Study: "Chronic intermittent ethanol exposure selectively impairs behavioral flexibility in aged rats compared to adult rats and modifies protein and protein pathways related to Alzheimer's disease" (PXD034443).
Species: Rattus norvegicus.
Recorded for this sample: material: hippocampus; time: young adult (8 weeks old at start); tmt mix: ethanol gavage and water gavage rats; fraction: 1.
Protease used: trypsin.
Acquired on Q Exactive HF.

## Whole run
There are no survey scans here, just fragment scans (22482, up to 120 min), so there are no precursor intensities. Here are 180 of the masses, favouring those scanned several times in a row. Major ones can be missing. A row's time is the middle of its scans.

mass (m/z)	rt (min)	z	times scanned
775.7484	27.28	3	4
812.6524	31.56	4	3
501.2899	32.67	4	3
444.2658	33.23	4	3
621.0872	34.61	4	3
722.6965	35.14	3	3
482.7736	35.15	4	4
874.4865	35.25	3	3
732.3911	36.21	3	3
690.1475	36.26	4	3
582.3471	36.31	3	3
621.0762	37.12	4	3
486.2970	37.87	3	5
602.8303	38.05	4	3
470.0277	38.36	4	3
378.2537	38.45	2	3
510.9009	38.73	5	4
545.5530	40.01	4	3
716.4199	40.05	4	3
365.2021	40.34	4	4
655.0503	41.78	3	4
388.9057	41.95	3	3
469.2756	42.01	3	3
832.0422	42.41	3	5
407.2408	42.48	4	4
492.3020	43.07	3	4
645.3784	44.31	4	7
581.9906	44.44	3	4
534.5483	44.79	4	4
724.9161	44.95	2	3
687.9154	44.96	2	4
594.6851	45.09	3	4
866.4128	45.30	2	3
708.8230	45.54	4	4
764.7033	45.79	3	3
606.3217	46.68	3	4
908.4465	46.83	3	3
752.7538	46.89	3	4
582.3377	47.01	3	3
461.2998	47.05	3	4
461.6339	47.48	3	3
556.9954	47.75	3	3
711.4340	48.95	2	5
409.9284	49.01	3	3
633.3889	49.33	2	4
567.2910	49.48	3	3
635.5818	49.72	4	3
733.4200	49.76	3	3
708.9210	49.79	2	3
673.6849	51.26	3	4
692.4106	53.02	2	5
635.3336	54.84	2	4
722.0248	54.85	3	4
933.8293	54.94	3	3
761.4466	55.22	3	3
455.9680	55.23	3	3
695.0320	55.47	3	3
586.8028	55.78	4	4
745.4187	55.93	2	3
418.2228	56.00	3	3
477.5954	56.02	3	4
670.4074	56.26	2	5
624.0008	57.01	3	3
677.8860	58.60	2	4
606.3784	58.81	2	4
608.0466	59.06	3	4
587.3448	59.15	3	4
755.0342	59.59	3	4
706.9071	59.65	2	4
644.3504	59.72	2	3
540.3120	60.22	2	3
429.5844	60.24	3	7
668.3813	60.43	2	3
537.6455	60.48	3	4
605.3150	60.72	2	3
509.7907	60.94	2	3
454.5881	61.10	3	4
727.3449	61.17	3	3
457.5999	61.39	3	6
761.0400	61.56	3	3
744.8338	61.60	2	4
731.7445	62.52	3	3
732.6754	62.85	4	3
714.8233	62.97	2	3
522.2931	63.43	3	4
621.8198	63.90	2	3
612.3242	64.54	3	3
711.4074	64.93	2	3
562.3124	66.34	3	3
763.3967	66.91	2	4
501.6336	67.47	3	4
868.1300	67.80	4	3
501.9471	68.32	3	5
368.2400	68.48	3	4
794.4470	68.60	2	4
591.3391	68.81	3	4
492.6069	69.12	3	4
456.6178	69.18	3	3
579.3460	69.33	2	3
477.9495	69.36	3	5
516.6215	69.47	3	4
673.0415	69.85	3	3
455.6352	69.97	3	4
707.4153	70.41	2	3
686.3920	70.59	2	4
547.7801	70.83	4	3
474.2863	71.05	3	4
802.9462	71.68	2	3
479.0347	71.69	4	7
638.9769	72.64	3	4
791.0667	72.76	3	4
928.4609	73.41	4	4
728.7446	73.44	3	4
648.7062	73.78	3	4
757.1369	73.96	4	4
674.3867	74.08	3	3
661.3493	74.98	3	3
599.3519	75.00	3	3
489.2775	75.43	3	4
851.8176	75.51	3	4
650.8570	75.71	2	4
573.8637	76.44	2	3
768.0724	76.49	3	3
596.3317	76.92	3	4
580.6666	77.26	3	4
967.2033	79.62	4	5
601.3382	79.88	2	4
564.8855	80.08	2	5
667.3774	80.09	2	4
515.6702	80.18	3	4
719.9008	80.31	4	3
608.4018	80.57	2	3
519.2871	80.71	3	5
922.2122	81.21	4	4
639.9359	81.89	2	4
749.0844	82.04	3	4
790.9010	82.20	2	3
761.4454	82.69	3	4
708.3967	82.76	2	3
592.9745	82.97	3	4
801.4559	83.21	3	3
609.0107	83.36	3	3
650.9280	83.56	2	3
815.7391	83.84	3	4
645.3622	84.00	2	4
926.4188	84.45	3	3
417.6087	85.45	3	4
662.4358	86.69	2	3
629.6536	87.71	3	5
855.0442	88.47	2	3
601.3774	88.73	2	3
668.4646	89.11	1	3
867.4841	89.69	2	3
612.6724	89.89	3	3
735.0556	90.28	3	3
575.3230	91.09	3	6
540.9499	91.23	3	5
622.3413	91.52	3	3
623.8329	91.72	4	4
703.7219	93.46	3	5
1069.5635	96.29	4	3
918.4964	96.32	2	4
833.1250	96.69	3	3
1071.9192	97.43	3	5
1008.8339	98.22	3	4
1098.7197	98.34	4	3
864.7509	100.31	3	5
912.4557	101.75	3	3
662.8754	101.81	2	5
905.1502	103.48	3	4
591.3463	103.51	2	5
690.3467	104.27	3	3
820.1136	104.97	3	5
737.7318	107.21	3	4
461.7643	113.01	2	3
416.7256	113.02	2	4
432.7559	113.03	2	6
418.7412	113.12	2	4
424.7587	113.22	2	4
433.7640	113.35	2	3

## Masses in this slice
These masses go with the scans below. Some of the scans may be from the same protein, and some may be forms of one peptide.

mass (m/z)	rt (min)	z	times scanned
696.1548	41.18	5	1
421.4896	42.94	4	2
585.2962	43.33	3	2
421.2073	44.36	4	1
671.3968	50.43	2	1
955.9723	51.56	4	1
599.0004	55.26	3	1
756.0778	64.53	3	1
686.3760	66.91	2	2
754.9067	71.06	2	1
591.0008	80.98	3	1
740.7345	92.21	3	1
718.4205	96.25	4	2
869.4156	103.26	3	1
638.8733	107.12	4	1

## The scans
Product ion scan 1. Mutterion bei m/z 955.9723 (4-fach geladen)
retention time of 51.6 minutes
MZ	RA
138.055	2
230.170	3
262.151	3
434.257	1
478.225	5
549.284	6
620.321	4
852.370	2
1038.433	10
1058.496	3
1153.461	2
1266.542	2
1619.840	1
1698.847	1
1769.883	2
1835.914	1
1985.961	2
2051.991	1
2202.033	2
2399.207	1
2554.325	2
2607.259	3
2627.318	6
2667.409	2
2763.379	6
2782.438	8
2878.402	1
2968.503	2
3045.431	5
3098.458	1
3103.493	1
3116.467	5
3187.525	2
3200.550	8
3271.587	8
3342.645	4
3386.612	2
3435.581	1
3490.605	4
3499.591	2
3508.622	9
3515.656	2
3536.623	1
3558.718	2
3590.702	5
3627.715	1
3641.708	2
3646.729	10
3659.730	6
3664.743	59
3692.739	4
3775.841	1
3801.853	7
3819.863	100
Interpretation: [+304.2071]-EDAPPEDK[+304.2071]ESESEAK[+304.2071]LDGETASDSESR 99%
Assignments: y10 = 1038.433; b26 = 3646.729; y20 = 2763.379; b2 = 549.284; y4 = 478.225; b3 = 620.321; y2 = 262.151; b7 = 1058.496; y18 = 2202.033; y11 = 1153.461; y14 = 1769.883; y8 = 852.370; y16 = 1985.961; y12 = 1266.542; b13 = 2051.991; b9 = 1619.840; b11 = 1835.914; y21 = 2878.402; b1 = 434.257; y13 = 1698.847

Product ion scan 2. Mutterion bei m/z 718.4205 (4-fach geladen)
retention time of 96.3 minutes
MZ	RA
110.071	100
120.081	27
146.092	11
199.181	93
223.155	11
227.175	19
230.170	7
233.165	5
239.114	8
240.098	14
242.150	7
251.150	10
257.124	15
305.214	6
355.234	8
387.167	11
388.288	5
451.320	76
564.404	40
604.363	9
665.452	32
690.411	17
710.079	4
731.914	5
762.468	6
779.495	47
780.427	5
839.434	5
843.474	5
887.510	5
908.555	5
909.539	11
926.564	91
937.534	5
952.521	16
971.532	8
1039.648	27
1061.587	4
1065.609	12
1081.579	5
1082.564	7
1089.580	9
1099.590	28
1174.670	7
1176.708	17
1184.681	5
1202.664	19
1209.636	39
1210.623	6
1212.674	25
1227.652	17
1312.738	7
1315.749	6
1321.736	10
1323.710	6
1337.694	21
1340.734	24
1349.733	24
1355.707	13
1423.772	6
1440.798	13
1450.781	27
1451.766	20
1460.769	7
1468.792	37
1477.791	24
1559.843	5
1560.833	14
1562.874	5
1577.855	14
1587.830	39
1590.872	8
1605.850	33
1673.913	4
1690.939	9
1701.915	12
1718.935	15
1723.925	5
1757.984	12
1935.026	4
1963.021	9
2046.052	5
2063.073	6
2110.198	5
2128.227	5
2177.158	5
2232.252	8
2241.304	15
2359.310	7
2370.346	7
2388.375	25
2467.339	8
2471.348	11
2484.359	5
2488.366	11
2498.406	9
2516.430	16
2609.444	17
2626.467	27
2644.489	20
Interpretation: LIQQFLTLRPDQQLHIFNTLK[+304.2071] 99%
Assignments: immonium H = 110.071; a2 = 199.181; y5 = 926.564; y1 = 451.320; y4 = 779.495; y2 = 564.404; y3 = 665.452; y19-H2O = 2626.467; immonium F = 120.081; y6 = 1039.648; y17 = 2388.375; y19 = 2644.489; b2 = 227.175; y7 = 1176.708; y18 = 2516.430; y16 = 2241.304; internal QQ = 257.124; y12 = 1757.984; y5-NH3 = 909.539; internal LH-CO = 223.155; internal LH = 251.150; y18-H2O = 2498.406; b3 = 355.234; y17-H2O = 2370.346; internal IQ = 242.150; y4-NH3 = 762.468; intact tag = 305.214; y5-H2O = 908.555; y15 = 2128.227; y15-H2O = 2110.198; y15^3 = 710.079

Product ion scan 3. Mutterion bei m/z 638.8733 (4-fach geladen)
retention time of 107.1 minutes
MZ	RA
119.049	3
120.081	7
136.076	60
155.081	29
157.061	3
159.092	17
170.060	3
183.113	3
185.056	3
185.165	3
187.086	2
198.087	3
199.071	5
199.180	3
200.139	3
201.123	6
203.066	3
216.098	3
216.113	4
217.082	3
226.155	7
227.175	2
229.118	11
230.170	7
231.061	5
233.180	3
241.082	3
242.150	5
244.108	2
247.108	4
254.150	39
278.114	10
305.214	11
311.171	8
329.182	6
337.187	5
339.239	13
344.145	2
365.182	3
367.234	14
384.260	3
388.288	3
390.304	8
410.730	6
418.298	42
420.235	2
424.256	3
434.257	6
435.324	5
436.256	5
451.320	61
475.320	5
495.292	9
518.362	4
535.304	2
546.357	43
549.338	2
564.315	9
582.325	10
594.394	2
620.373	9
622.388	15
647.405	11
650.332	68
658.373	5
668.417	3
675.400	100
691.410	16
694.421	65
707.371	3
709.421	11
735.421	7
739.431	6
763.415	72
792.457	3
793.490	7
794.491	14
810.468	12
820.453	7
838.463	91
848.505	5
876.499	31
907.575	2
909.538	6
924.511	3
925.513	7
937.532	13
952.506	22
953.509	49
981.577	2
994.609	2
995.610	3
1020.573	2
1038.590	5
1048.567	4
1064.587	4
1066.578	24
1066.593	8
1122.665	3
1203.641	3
Interpretation: [+304.2071]-LQEYNIPGVIQSLVGWK[+304.2071] 99%
Assignments: b3 = 675.400; b4 = 838.463; y3 = 694.421; y1 = 451.320; immonium Y = 136.076; b2 = 546.357; b1 = 418.298; internal PGV = 254.150; internal PG = 155.081; b5 = 952.506; immonium W = 159.092; internal IPGV = 367.234; a4 = 810.468; a3 = 647.405; intact tag = 305.214; internal YN = 278.114; internal PGVIQS = 582.325; y2-NH3 = 620.373; internal PGVIQ = 495.292; internal IQS-H2O = 311.171; a1 = 390.304; b4-H2O = 820.453; y4 = 793.490; internal IQS = 329.182; internal SL = 201.123; internal IQ = 242.150; b3-NH3 = 658.373; b6-NH3 = 1048.567; internal GW-CO = 216.113; a2 = 518.362; internal SL-H2O = 183.113; internal QS-H2O = 198.087; a5 = 924.511; internal QS = 216.098; internal GW = 244.108

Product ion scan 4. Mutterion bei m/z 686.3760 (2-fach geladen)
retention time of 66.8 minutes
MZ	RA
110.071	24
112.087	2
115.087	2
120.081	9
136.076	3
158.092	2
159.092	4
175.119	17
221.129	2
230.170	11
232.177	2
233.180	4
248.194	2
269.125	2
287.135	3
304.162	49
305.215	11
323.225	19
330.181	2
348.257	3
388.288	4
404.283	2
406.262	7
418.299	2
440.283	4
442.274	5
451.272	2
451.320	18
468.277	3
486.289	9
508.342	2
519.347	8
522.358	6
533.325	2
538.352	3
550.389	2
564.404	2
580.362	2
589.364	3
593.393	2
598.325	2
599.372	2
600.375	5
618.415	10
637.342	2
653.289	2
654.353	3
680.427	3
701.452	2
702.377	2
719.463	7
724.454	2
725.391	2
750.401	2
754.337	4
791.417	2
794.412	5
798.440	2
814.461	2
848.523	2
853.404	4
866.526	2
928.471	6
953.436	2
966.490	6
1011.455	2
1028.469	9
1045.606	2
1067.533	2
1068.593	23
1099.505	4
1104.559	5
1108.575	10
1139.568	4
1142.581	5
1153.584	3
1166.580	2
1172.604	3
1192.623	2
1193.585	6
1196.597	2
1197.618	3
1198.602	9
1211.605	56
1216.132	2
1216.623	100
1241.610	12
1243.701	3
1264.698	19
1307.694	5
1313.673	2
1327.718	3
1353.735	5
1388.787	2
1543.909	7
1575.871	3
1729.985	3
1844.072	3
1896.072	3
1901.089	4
Interpretation: [+304.2071]-TLVTFSDER 99%
Assignments: y2 = 304.162; b7 = 1068.593; y1 = 175.119; intact tag = 305.215; b3 = 618.415; immonium F = 120.081; b2 = 519.347; b4 = 719.463; b1 = 406.262; y8 = 966.490; y6 = 754.337; y7 = 853.404; y2-NH3 = 287.135; y1-NH3 = 158.092; b5 = 866.526; b4-H2O = 701.452; immonium R-NH3 = 112.087; y5 = 653.289; b5-H2O = 848.523

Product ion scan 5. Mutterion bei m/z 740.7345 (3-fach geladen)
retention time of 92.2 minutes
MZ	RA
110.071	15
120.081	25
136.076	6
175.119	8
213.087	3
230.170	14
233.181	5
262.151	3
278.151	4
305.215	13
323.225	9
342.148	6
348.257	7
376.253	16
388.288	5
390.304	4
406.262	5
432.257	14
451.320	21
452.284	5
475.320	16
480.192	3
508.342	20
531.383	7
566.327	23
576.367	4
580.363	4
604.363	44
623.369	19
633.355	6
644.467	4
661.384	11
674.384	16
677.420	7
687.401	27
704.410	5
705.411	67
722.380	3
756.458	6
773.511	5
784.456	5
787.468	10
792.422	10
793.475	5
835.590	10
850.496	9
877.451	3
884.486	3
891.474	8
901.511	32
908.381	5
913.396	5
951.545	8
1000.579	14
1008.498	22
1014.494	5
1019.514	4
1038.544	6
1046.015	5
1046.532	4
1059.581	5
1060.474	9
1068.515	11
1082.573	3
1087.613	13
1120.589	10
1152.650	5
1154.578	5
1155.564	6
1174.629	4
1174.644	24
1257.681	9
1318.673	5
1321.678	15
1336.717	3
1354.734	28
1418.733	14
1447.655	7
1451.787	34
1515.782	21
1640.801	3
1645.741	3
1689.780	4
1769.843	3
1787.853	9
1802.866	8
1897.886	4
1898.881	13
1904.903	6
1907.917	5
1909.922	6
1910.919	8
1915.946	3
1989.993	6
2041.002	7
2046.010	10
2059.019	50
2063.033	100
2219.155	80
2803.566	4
Interpretation: [+304.2071]-AVETPPM[+15.9949]SSVNLLEGLSR 99%
Assignments: b4 = 705.411; b3 = 604.363; y14-CH4SO = 1451.787; y8 = 901.511; y13-CH4SO = 1354.734; b4-H2O = 687.401; y11 = 1174.644; y14 = 1515.782; b2 = 475.320; b1 = 376.253; y6 = 674.384; y12 = 1321.678; y9 = 1000.579; y13 = 1418.733; y4 = 432.257; y10 = 1087.613; intact tag = 305.215; y7 = 787.468; y12-CH4SO = 1257.681; y1 = 175.119; a1 = 348.257; a4 = 677.420; internal PPM[+15.9949] = 342.148; b5-H2O = 784.456; a3 = 576.367; y2 = 262.151; y8-NH3 = 884.486

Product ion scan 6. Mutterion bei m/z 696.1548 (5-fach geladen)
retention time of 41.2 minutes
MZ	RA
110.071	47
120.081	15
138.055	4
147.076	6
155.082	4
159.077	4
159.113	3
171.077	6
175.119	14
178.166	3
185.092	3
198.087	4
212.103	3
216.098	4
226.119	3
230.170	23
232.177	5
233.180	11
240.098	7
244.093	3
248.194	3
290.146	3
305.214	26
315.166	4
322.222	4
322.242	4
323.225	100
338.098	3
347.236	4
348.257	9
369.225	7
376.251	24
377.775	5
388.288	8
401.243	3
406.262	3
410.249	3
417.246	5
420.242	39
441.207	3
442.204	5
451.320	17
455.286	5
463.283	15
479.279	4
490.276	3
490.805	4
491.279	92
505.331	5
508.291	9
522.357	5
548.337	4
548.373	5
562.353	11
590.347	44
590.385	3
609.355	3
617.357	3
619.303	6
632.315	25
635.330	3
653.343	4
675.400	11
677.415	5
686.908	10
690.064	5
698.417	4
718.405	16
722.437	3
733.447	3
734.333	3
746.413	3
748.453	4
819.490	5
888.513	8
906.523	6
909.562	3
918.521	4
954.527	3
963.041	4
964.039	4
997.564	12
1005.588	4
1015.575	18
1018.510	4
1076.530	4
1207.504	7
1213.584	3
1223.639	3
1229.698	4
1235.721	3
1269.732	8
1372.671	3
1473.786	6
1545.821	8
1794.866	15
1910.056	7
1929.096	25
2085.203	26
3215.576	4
Interpretation: unknown

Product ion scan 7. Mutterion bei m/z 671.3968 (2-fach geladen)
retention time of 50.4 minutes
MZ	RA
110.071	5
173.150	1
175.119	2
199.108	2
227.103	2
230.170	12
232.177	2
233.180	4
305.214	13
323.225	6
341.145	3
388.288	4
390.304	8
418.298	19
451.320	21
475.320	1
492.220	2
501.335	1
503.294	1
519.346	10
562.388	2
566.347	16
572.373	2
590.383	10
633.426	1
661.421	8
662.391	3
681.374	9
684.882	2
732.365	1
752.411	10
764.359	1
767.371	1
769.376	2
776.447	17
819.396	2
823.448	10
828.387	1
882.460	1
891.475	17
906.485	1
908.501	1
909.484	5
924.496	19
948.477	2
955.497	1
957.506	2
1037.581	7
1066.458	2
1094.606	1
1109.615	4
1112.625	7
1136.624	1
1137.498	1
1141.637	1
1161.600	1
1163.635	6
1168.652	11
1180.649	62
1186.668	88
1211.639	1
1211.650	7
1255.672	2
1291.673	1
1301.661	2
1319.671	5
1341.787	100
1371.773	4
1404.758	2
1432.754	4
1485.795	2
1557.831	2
Interpretation: [+304.2071]-LTAADDK[+304.2071] 99%
Assignments: precursor = 1341.787; y1 = 451.320; y6 = 924.496; b1 = 418.298; b6 = 891.475; b5 = 776.447; y2 = 566.347; intact tag = 305.214; y4 = 752.411; b2 = 519.346; y5 = 823.448; b3 = 590.383; y3 = 681.374; a1 = 390.304; b4 = 661.421; precursor-H2O^2 = 662.391; a3 = 562.388; b3-H2O = 572.373; y6-H2O = 906.485; a4 = 633.426; b2-H2O = 501.335

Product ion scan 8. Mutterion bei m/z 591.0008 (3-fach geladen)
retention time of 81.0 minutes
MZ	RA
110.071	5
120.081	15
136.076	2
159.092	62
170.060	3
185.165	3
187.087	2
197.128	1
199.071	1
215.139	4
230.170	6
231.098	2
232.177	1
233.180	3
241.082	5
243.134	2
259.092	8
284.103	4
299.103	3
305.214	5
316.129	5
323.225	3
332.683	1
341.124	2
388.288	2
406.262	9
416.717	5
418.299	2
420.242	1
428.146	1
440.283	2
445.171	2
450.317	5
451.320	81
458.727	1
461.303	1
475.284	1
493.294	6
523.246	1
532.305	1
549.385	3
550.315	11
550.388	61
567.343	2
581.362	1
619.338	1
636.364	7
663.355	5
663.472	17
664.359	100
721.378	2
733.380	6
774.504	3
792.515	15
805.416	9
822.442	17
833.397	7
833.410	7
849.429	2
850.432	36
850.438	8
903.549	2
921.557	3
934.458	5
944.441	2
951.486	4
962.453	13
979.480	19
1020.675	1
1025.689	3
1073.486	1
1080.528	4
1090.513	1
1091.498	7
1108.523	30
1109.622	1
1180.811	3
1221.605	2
Interpretation: none found

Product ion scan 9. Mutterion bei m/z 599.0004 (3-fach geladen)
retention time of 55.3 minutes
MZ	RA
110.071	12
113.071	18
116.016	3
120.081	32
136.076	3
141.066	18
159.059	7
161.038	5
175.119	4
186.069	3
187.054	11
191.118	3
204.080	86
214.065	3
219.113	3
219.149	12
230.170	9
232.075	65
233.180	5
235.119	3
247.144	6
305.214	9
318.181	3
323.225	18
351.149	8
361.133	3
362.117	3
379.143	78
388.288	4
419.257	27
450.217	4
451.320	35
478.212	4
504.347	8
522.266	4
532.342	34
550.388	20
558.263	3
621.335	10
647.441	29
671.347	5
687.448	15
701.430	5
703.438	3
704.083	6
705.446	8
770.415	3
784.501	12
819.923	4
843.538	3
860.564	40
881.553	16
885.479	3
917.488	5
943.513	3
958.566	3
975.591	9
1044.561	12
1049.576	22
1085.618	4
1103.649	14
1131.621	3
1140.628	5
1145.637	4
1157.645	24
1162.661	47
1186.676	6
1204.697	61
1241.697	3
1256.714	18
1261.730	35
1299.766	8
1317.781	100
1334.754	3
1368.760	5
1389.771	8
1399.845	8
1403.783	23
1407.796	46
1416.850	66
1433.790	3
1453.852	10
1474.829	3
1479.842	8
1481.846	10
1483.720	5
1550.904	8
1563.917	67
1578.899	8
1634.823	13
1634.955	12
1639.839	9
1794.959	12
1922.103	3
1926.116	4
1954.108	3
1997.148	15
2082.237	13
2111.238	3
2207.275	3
Interpretation: C[+57.0215]AFVLTQDGRPVK[+304.2071] 99%
Assignments: y9 = 1317.781; a2 = 204.080; b3 = 379.143; y11 = 1563.917; y10 = 1416.850; b2 = 232.075; y8 = 1204.697; y5 = 860.564; y1 = 451.320; immonium F = 120.081; y3 = 647.441; y2 = 550.388; y7 = 1103.649; y12 = 1634.955; internal FV-CO = 219.149; intact tag = 305.214; y6 = 975.591; y9-H2O = 1299.766; a3 = 351.149; internal FV = 247.144; y8-H2O = 1186.676; a4 = 450.217; b4 = 478.212; internal AF = 219.113; b3-H2O = 361.133; b2-H2O = 214.065; y5-NH3 = 843.538; internal AFV = 318.181; y6-NH3 = 958.566; internal AF-CO = 191.118

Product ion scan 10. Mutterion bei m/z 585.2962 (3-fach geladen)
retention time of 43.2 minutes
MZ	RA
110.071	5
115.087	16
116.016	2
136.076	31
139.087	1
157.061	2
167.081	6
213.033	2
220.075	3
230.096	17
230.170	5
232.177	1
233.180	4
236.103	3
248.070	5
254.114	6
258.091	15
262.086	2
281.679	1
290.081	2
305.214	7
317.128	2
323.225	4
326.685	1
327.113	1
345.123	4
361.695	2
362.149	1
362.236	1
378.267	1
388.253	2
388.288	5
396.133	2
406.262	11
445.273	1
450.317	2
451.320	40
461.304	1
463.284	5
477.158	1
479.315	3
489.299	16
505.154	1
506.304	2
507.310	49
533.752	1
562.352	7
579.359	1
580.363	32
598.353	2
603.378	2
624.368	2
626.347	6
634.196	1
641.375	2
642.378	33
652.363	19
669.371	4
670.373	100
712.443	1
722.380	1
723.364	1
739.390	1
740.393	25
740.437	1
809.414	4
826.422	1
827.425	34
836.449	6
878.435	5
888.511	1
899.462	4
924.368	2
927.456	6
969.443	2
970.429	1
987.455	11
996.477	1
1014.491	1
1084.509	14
Interpretation: [+304.2071]-TTYPC[+57.0215]SC[+57.0215]EK[+304.2071] 99%
Assignments: b3 = 670.373; b2 = 507.310; y1 = 451.320; y4 = 827.425; a3 = 642.378; y2 = 580.363; immonium Y = 136.076; y3 = 740.393; b3-H2O = 652.363; internal PC[+57.0215]-CO = 230.096; b2-H2O = 489.299; internal PC[+57.0215] = 258.091; y6 = 1084.509; b1 = 406.262; y5 = 987.455; intact tag = 305.214; y2-H2O = 562.352; b5 = 927.456; internal C[+57.0215]S = 248.070; internal PC[+57.0215]S = 345.123; y4-H2O = 809.414; a5 = 899.462; a2 = 479.315; internal C[+57.0215]S-CO = 220.075; internal C[+57.0215]E-CO = 262.086; y5-H2O = 969.443; internal C[+57.0215]E = 290.081; y3-H2O^2 = 361.695; y3-NH3 = 723.364; y2-H2O^2 = 281.679; internal PC[+57.0215]S-H2O = 327.113; b6-H2O = 996.477; b6 = 1014.491; y6-H2O^2 = 533.752; y5-NH3 = 970.429; y3-H2O = 722.380; internal PC[+57.0215]SC[+57.0215] = 505.154; a1 = 378.267; internal PC[+57.0215]SC[+57.0215]E = 634.196

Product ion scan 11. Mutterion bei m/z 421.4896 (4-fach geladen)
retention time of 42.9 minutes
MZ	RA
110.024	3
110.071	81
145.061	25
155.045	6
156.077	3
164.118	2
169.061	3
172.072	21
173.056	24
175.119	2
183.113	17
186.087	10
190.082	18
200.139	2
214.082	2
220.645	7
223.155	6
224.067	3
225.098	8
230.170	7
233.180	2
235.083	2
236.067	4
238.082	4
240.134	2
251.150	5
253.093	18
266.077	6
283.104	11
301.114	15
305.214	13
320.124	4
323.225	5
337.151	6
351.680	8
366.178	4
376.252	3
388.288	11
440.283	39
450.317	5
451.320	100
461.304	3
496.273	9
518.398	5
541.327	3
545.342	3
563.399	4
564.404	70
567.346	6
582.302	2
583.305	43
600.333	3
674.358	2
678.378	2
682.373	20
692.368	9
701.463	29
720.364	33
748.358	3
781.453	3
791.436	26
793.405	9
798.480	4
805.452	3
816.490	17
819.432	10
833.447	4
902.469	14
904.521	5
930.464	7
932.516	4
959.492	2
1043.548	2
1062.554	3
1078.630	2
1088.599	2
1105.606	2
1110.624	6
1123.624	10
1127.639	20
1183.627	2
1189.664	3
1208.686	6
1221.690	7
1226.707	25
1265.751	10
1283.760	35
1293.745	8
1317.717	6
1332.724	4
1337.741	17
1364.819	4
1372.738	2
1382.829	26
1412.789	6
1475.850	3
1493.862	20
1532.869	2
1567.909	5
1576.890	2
Interpretation: [+304.2071]-DGQVYDHLK[+304.2071] 98%
Assignments: y1 = 451.320; immonium H = 110.071; y2 = 564.404; y3 = 701.463; y4 = 816.490; intact tag = 305.214; y4-H2O = 798.480; internal DHL = 366.178; y7-NH3 = 1189.664; y6 = 1078.630

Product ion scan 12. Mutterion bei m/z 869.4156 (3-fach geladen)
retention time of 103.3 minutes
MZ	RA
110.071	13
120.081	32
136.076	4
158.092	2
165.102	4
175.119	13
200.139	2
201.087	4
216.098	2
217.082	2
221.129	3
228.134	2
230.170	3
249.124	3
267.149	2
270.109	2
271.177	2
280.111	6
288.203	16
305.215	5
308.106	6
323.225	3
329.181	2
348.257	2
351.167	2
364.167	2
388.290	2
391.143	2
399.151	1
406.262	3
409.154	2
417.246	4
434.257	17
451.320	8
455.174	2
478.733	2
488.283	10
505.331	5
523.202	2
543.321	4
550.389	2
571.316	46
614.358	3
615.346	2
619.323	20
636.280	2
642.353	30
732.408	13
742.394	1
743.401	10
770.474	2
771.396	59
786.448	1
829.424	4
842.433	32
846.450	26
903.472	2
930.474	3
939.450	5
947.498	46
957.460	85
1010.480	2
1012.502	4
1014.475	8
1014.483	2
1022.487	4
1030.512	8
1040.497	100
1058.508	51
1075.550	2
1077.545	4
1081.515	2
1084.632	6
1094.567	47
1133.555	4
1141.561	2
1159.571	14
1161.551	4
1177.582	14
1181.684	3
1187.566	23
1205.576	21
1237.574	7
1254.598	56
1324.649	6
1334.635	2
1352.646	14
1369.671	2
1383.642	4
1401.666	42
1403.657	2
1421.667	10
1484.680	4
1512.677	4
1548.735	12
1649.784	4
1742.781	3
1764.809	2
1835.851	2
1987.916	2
Interpretation: [+304.2071]-EHAEADTFFC[+57.0215]FTNLMAEIR 99%
Assignments: b7-H2O = 1040.497; b6 = 957.460; b4 = 771.396; y10 = 1254.598; b7 = 1058.508; y9 = 1094.567; b2 = 571.316; y8 = 947.498; y11 = 1401.666; b5 = 842.433; immonium F = 120.081; b3 = 642.353; y7 = 846.450; b8-H2O = 1187.566; b8 = 1205.576; y5 = 619.323; b1 = 434.257; y2 = 288.203; a8 = 1177.582; b9 = 1352.646; y1 = 175.119; y6 = 732.408; immonium H = 110.071; y12 = 1548.735; y4 = 488.283; a4 = 743.401; a7 = 1030.512; y10-NH3 = 1237.574; internal FC[+57.0215] = 308.106; internal FC[+57.0215]-CO = 280.111; a9 = 1324.649; b6-H2O = 939.450; intact tag = 305.215; y13 = 1649.784; a2 = 543.321; y3 = 417.246; b10 = 1512.677; y9-NH3 = 1077.545; y7-NH3 = 829.424; internal AE = 201.087; a10 = 1484.680; a3 = 614.358; internal TF = 249.124; internal TF-CO = 221.129; a1 = 406.262; y8-NH3 = 930.474; b12-H2O = 1742.781; y14 = 1764.809; b9-H2O = 1334.635; internal FFC[+57.0215] = 455.174; y2-NH3 = 271.177; b14 = 1987.916; internal DT = 217.082; internal TN = 216.098; internal C[+57.0215]FT-H2O = 391.143; y15 = 1835.851; y1-NH3 = 158.092; internal TNL = 329.181; internal NL = 228.134; internal C[+57.0215]FT = 409.154; internal NL-CO = 200.139

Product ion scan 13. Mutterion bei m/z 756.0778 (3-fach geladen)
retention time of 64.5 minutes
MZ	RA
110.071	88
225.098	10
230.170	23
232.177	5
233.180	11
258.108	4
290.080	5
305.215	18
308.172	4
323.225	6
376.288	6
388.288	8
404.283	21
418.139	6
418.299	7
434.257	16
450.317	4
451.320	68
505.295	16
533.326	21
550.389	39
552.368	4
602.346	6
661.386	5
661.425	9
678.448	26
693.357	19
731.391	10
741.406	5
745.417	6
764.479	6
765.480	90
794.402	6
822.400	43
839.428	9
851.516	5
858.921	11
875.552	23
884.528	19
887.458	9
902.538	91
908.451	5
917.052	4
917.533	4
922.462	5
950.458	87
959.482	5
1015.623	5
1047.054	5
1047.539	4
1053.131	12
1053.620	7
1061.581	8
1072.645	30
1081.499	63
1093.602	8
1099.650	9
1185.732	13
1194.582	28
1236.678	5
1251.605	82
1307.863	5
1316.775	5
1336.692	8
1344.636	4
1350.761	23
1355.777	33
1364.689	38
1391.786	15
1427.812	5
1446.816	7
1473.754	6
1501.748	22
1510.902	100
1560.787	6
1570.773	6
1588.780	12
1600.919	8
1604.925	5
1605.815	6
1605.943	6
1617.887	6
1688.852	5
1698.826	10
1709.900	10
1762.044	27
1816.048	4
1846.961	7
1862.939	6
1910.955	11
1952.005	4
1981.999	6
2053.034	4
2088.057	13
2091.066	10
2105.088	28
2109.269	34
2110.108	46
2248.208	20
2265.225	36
Interpretation: [+304.2071]-VEC[+57.0215]EQMLGIHSQVK[+304.2071] 99%
Assignments: y5 = 902.538; y4 = 765.480; immonium H = 110.071; b5 = 950.458; b8 = 1251.605; y1 = 451.320; b6 = 1081.499; b4 = 822.400; y2 = 550.389; b9 = 1364.689; y7 = 1072.645; b7 = 1194.582; y3 = 678.448; b10 = 1501.748; b2 = 533.326; b1 = 404.283; b3 = 693.357; y5-H2O = 884.528; intact tag = 305.215; y8 = 1185.732; b11 = 1588.780; b12^2 = 858.921; b12-H2O = 1698.826; internal HS = 225.098; y3-NH3 = 661.425; a9 = 1336.692; a1 = 376.288; a10 = 1473.754; y13 = 1862.939; a4 = 794.402; b11-H2O = 1570.773; a11 = 1560.787; internal C[+57.0215]EQ = 418.139; b13^2 = 908.451; a5 = 922.462; y6 = 1015.623; y9 = 1316.775; y10-NH3 = 1427.812; internal EC[+57.0215] = 290.080; internal EQ = 258.108; internal GIH = 308.172

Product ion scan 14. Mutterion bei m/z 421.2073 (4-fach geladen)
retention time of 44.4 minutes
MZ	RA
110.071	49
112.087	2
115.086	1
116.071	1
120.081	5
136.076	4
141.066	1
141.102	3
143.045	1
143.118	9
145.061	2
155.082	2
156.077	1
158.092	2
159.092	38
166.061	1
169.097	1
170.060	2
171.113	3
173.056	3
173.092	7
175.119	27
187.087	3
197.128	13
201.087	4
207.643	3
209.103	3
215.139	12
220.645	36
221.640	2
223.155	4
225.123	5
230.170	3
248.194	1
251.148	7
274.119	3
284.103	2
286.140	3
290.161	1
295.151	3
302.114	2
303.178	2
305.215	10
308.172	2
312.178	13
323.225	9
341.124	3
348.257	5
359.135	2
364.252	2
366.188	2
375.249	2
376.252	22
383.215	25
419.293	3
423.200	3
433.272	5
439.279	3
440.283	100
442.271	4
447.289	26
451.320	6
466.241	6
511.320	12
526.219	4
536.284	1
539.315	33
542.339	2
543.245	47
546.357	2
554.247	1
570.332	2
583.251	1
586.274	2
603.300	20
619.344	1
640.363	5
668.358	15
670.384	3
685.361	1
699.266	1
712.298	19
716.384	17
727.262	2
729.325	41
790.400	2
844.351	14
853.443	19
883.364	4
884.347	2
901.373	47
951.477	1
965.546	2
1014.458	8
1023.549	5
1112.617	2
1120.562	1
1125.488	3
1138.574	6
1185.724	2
Interpretation: [+304.2071]-YAELGDWC[+57.0215]AHR 98%
Assignments: a1 = 440.283; immonium H = 110.071; y7 = 901.373; y4 = 543.245; y5 = 729.325; immonium W = 159.092; b2 = 539.315; y1 = 175.119; y3 = 383.215; y5-NH3 = 712.298; b3 = 668.358; y6 = 844.351; y2 = 312.178; a2 = 511.320; intact tag = 305.215; internal LG-CO = 143.118; y8 = 1014.458; internal AE-CO = 173.092; a3 = 640.363; y7-H2O = 883.364; internal AE = 201.087; y4-NH3 = 526.219; immonium Y = 136.076; internal DW-CO = 274.119; y9-H2O = 1125.488; internal LG = 171.113; internal LGD = 286.140; internal AH = 209.103; y2-NH3 = 295.151; internal GD = 173.056; y1-NH3 = 158.092; immonium R-NH3 = 112.087; internal GD-CO = 145.061; y7-NH3 = 884.347; internal GDW = 359.135; y3-NH3 = 366.188; internal DW = 302.114

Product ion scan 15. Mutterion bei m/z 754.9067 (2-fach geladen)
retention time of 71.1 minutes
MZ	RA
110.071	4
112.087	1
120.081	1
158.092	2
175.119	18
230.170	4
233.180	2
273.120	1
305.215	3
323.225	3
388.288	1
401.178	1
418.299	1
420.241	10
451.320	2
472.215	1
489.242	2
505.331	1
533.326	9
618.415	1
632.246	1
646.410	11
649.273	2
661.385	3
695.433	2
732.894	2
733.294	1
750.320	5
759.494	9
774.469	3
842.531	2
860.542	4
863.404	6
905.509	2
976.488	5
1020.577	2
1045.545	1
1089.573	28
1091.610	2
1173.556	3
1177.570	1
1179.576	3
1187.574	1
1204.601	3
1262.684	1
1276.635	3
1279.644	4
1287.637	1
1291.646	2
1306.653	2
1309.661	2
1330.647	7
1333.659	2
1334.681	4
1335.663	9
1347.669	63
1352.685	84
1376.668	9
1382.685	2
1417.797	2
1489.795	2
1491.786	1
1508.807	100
Interpretation: [+304.2071]-DLLLTC[+57.0215]AQDR 99%
Assignments: precursor = 1508.807; y9 = 1089.573; y1 = 175.119; b3 = 646.410; b1 = 420.241; b2 = 533.326; b4 = 759.494; y7 = 863.404; y8 = 976.488; y6 = 750.320; b5 = 860.542; intact tag = 305.215; y5 = 649.273; b5-H2O = 842.531; y4 = 489.242; b6 = 1020.577; y1-NH3 = 158.092; b7 = 1091.610; a3 = 618.415; y3-NH3 = 401.178; y2-NH3 = 273.120; y5-NH3 = 632.246; y6-NH3 = 733.294; y4-NH3 = 472.215; a2 = 505.331; immonium R-NH3 = 112.087

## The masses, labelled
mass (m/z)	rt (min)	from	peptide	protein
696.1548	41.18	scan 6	not assigned	-
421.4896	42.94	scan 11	[+304.2071]-DGQVYDHLK[+304.2071]	Renbp
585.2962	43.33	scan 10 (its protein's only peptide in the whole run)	[+304.2071]-TTYPC[+57.0215]SC[+57.0215]EK[+304.2071]	Cd82 (rests on one peptide)
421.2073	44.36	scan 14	[+304.2071]-YAELGDWC[+57.0215]AHR	Renbp
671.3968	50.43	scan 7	[+304.2071]-LTAADDK[+304.2071]	Gapvd1
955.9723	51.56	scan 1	[+304.2071]-EDAPPEDK[+304.2071]ESESEAK[+304.2071]LDGETASDSESR	Cds2
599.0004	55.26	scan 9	C[+57.0215]AFVLTQDGRPVK[+304.2071]	Renbp
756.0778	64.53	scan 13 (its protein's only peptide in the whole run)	[+304.2071]-VEC[+57.0215]EQMLGIHSQVK[+304.2071]	Spata2 (rests on one peptide)
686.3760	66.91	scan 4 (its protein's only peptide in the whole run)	[+304.2071]-TLVTFSDER	Insr (rests on one peptide)
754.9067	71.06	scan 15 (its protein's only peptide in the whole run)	[+304.2071]-DLLLTC[+57.0215]AQDR	Eml4 (rests on one peptide)
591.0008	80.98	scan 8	not assigned	-
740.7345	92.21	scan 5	[+304.2071]-AVETPPM[+15.9949]SSVNLLEGLSR	Gapvd1
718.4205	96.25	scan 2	LIQQFLTLRPDQQLHIFNTLK[+304.2071]	Cds2
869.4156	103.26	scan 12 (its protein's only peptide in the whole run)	[+304.2071]-EHAEADTFFC[+57.0215]FTNLMAEIR	Tbc1d13 (rests on one peptide)
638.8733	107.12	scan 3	[+304.2071]-LQEYNIPGVIQSLVGWK[+304.2071]	Cds2

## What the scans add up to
- Scans 1, 2 and 3: 3 peptides of Phosphatidate cytidylyltransferase 2 (Cds2, Q91XU8). These scans cover residues 11-37, 311-327 and 407-427 of its 443 residues.
- Scans 5 and 7: 2 peptides of GTPase activating protein and VPS9 domains 1 (Gapvd1, A0A8I5Y674). These scans cover residues 387-404 and 1254-1260 of its 1457 residues.
- Scans 9, 11 and 14: 3 peptides of N-acylglucosamine 2-epimerase (Renbp, P51607). These scans cover residues 45-53, 104-116 and 203-213 of its 419 residues.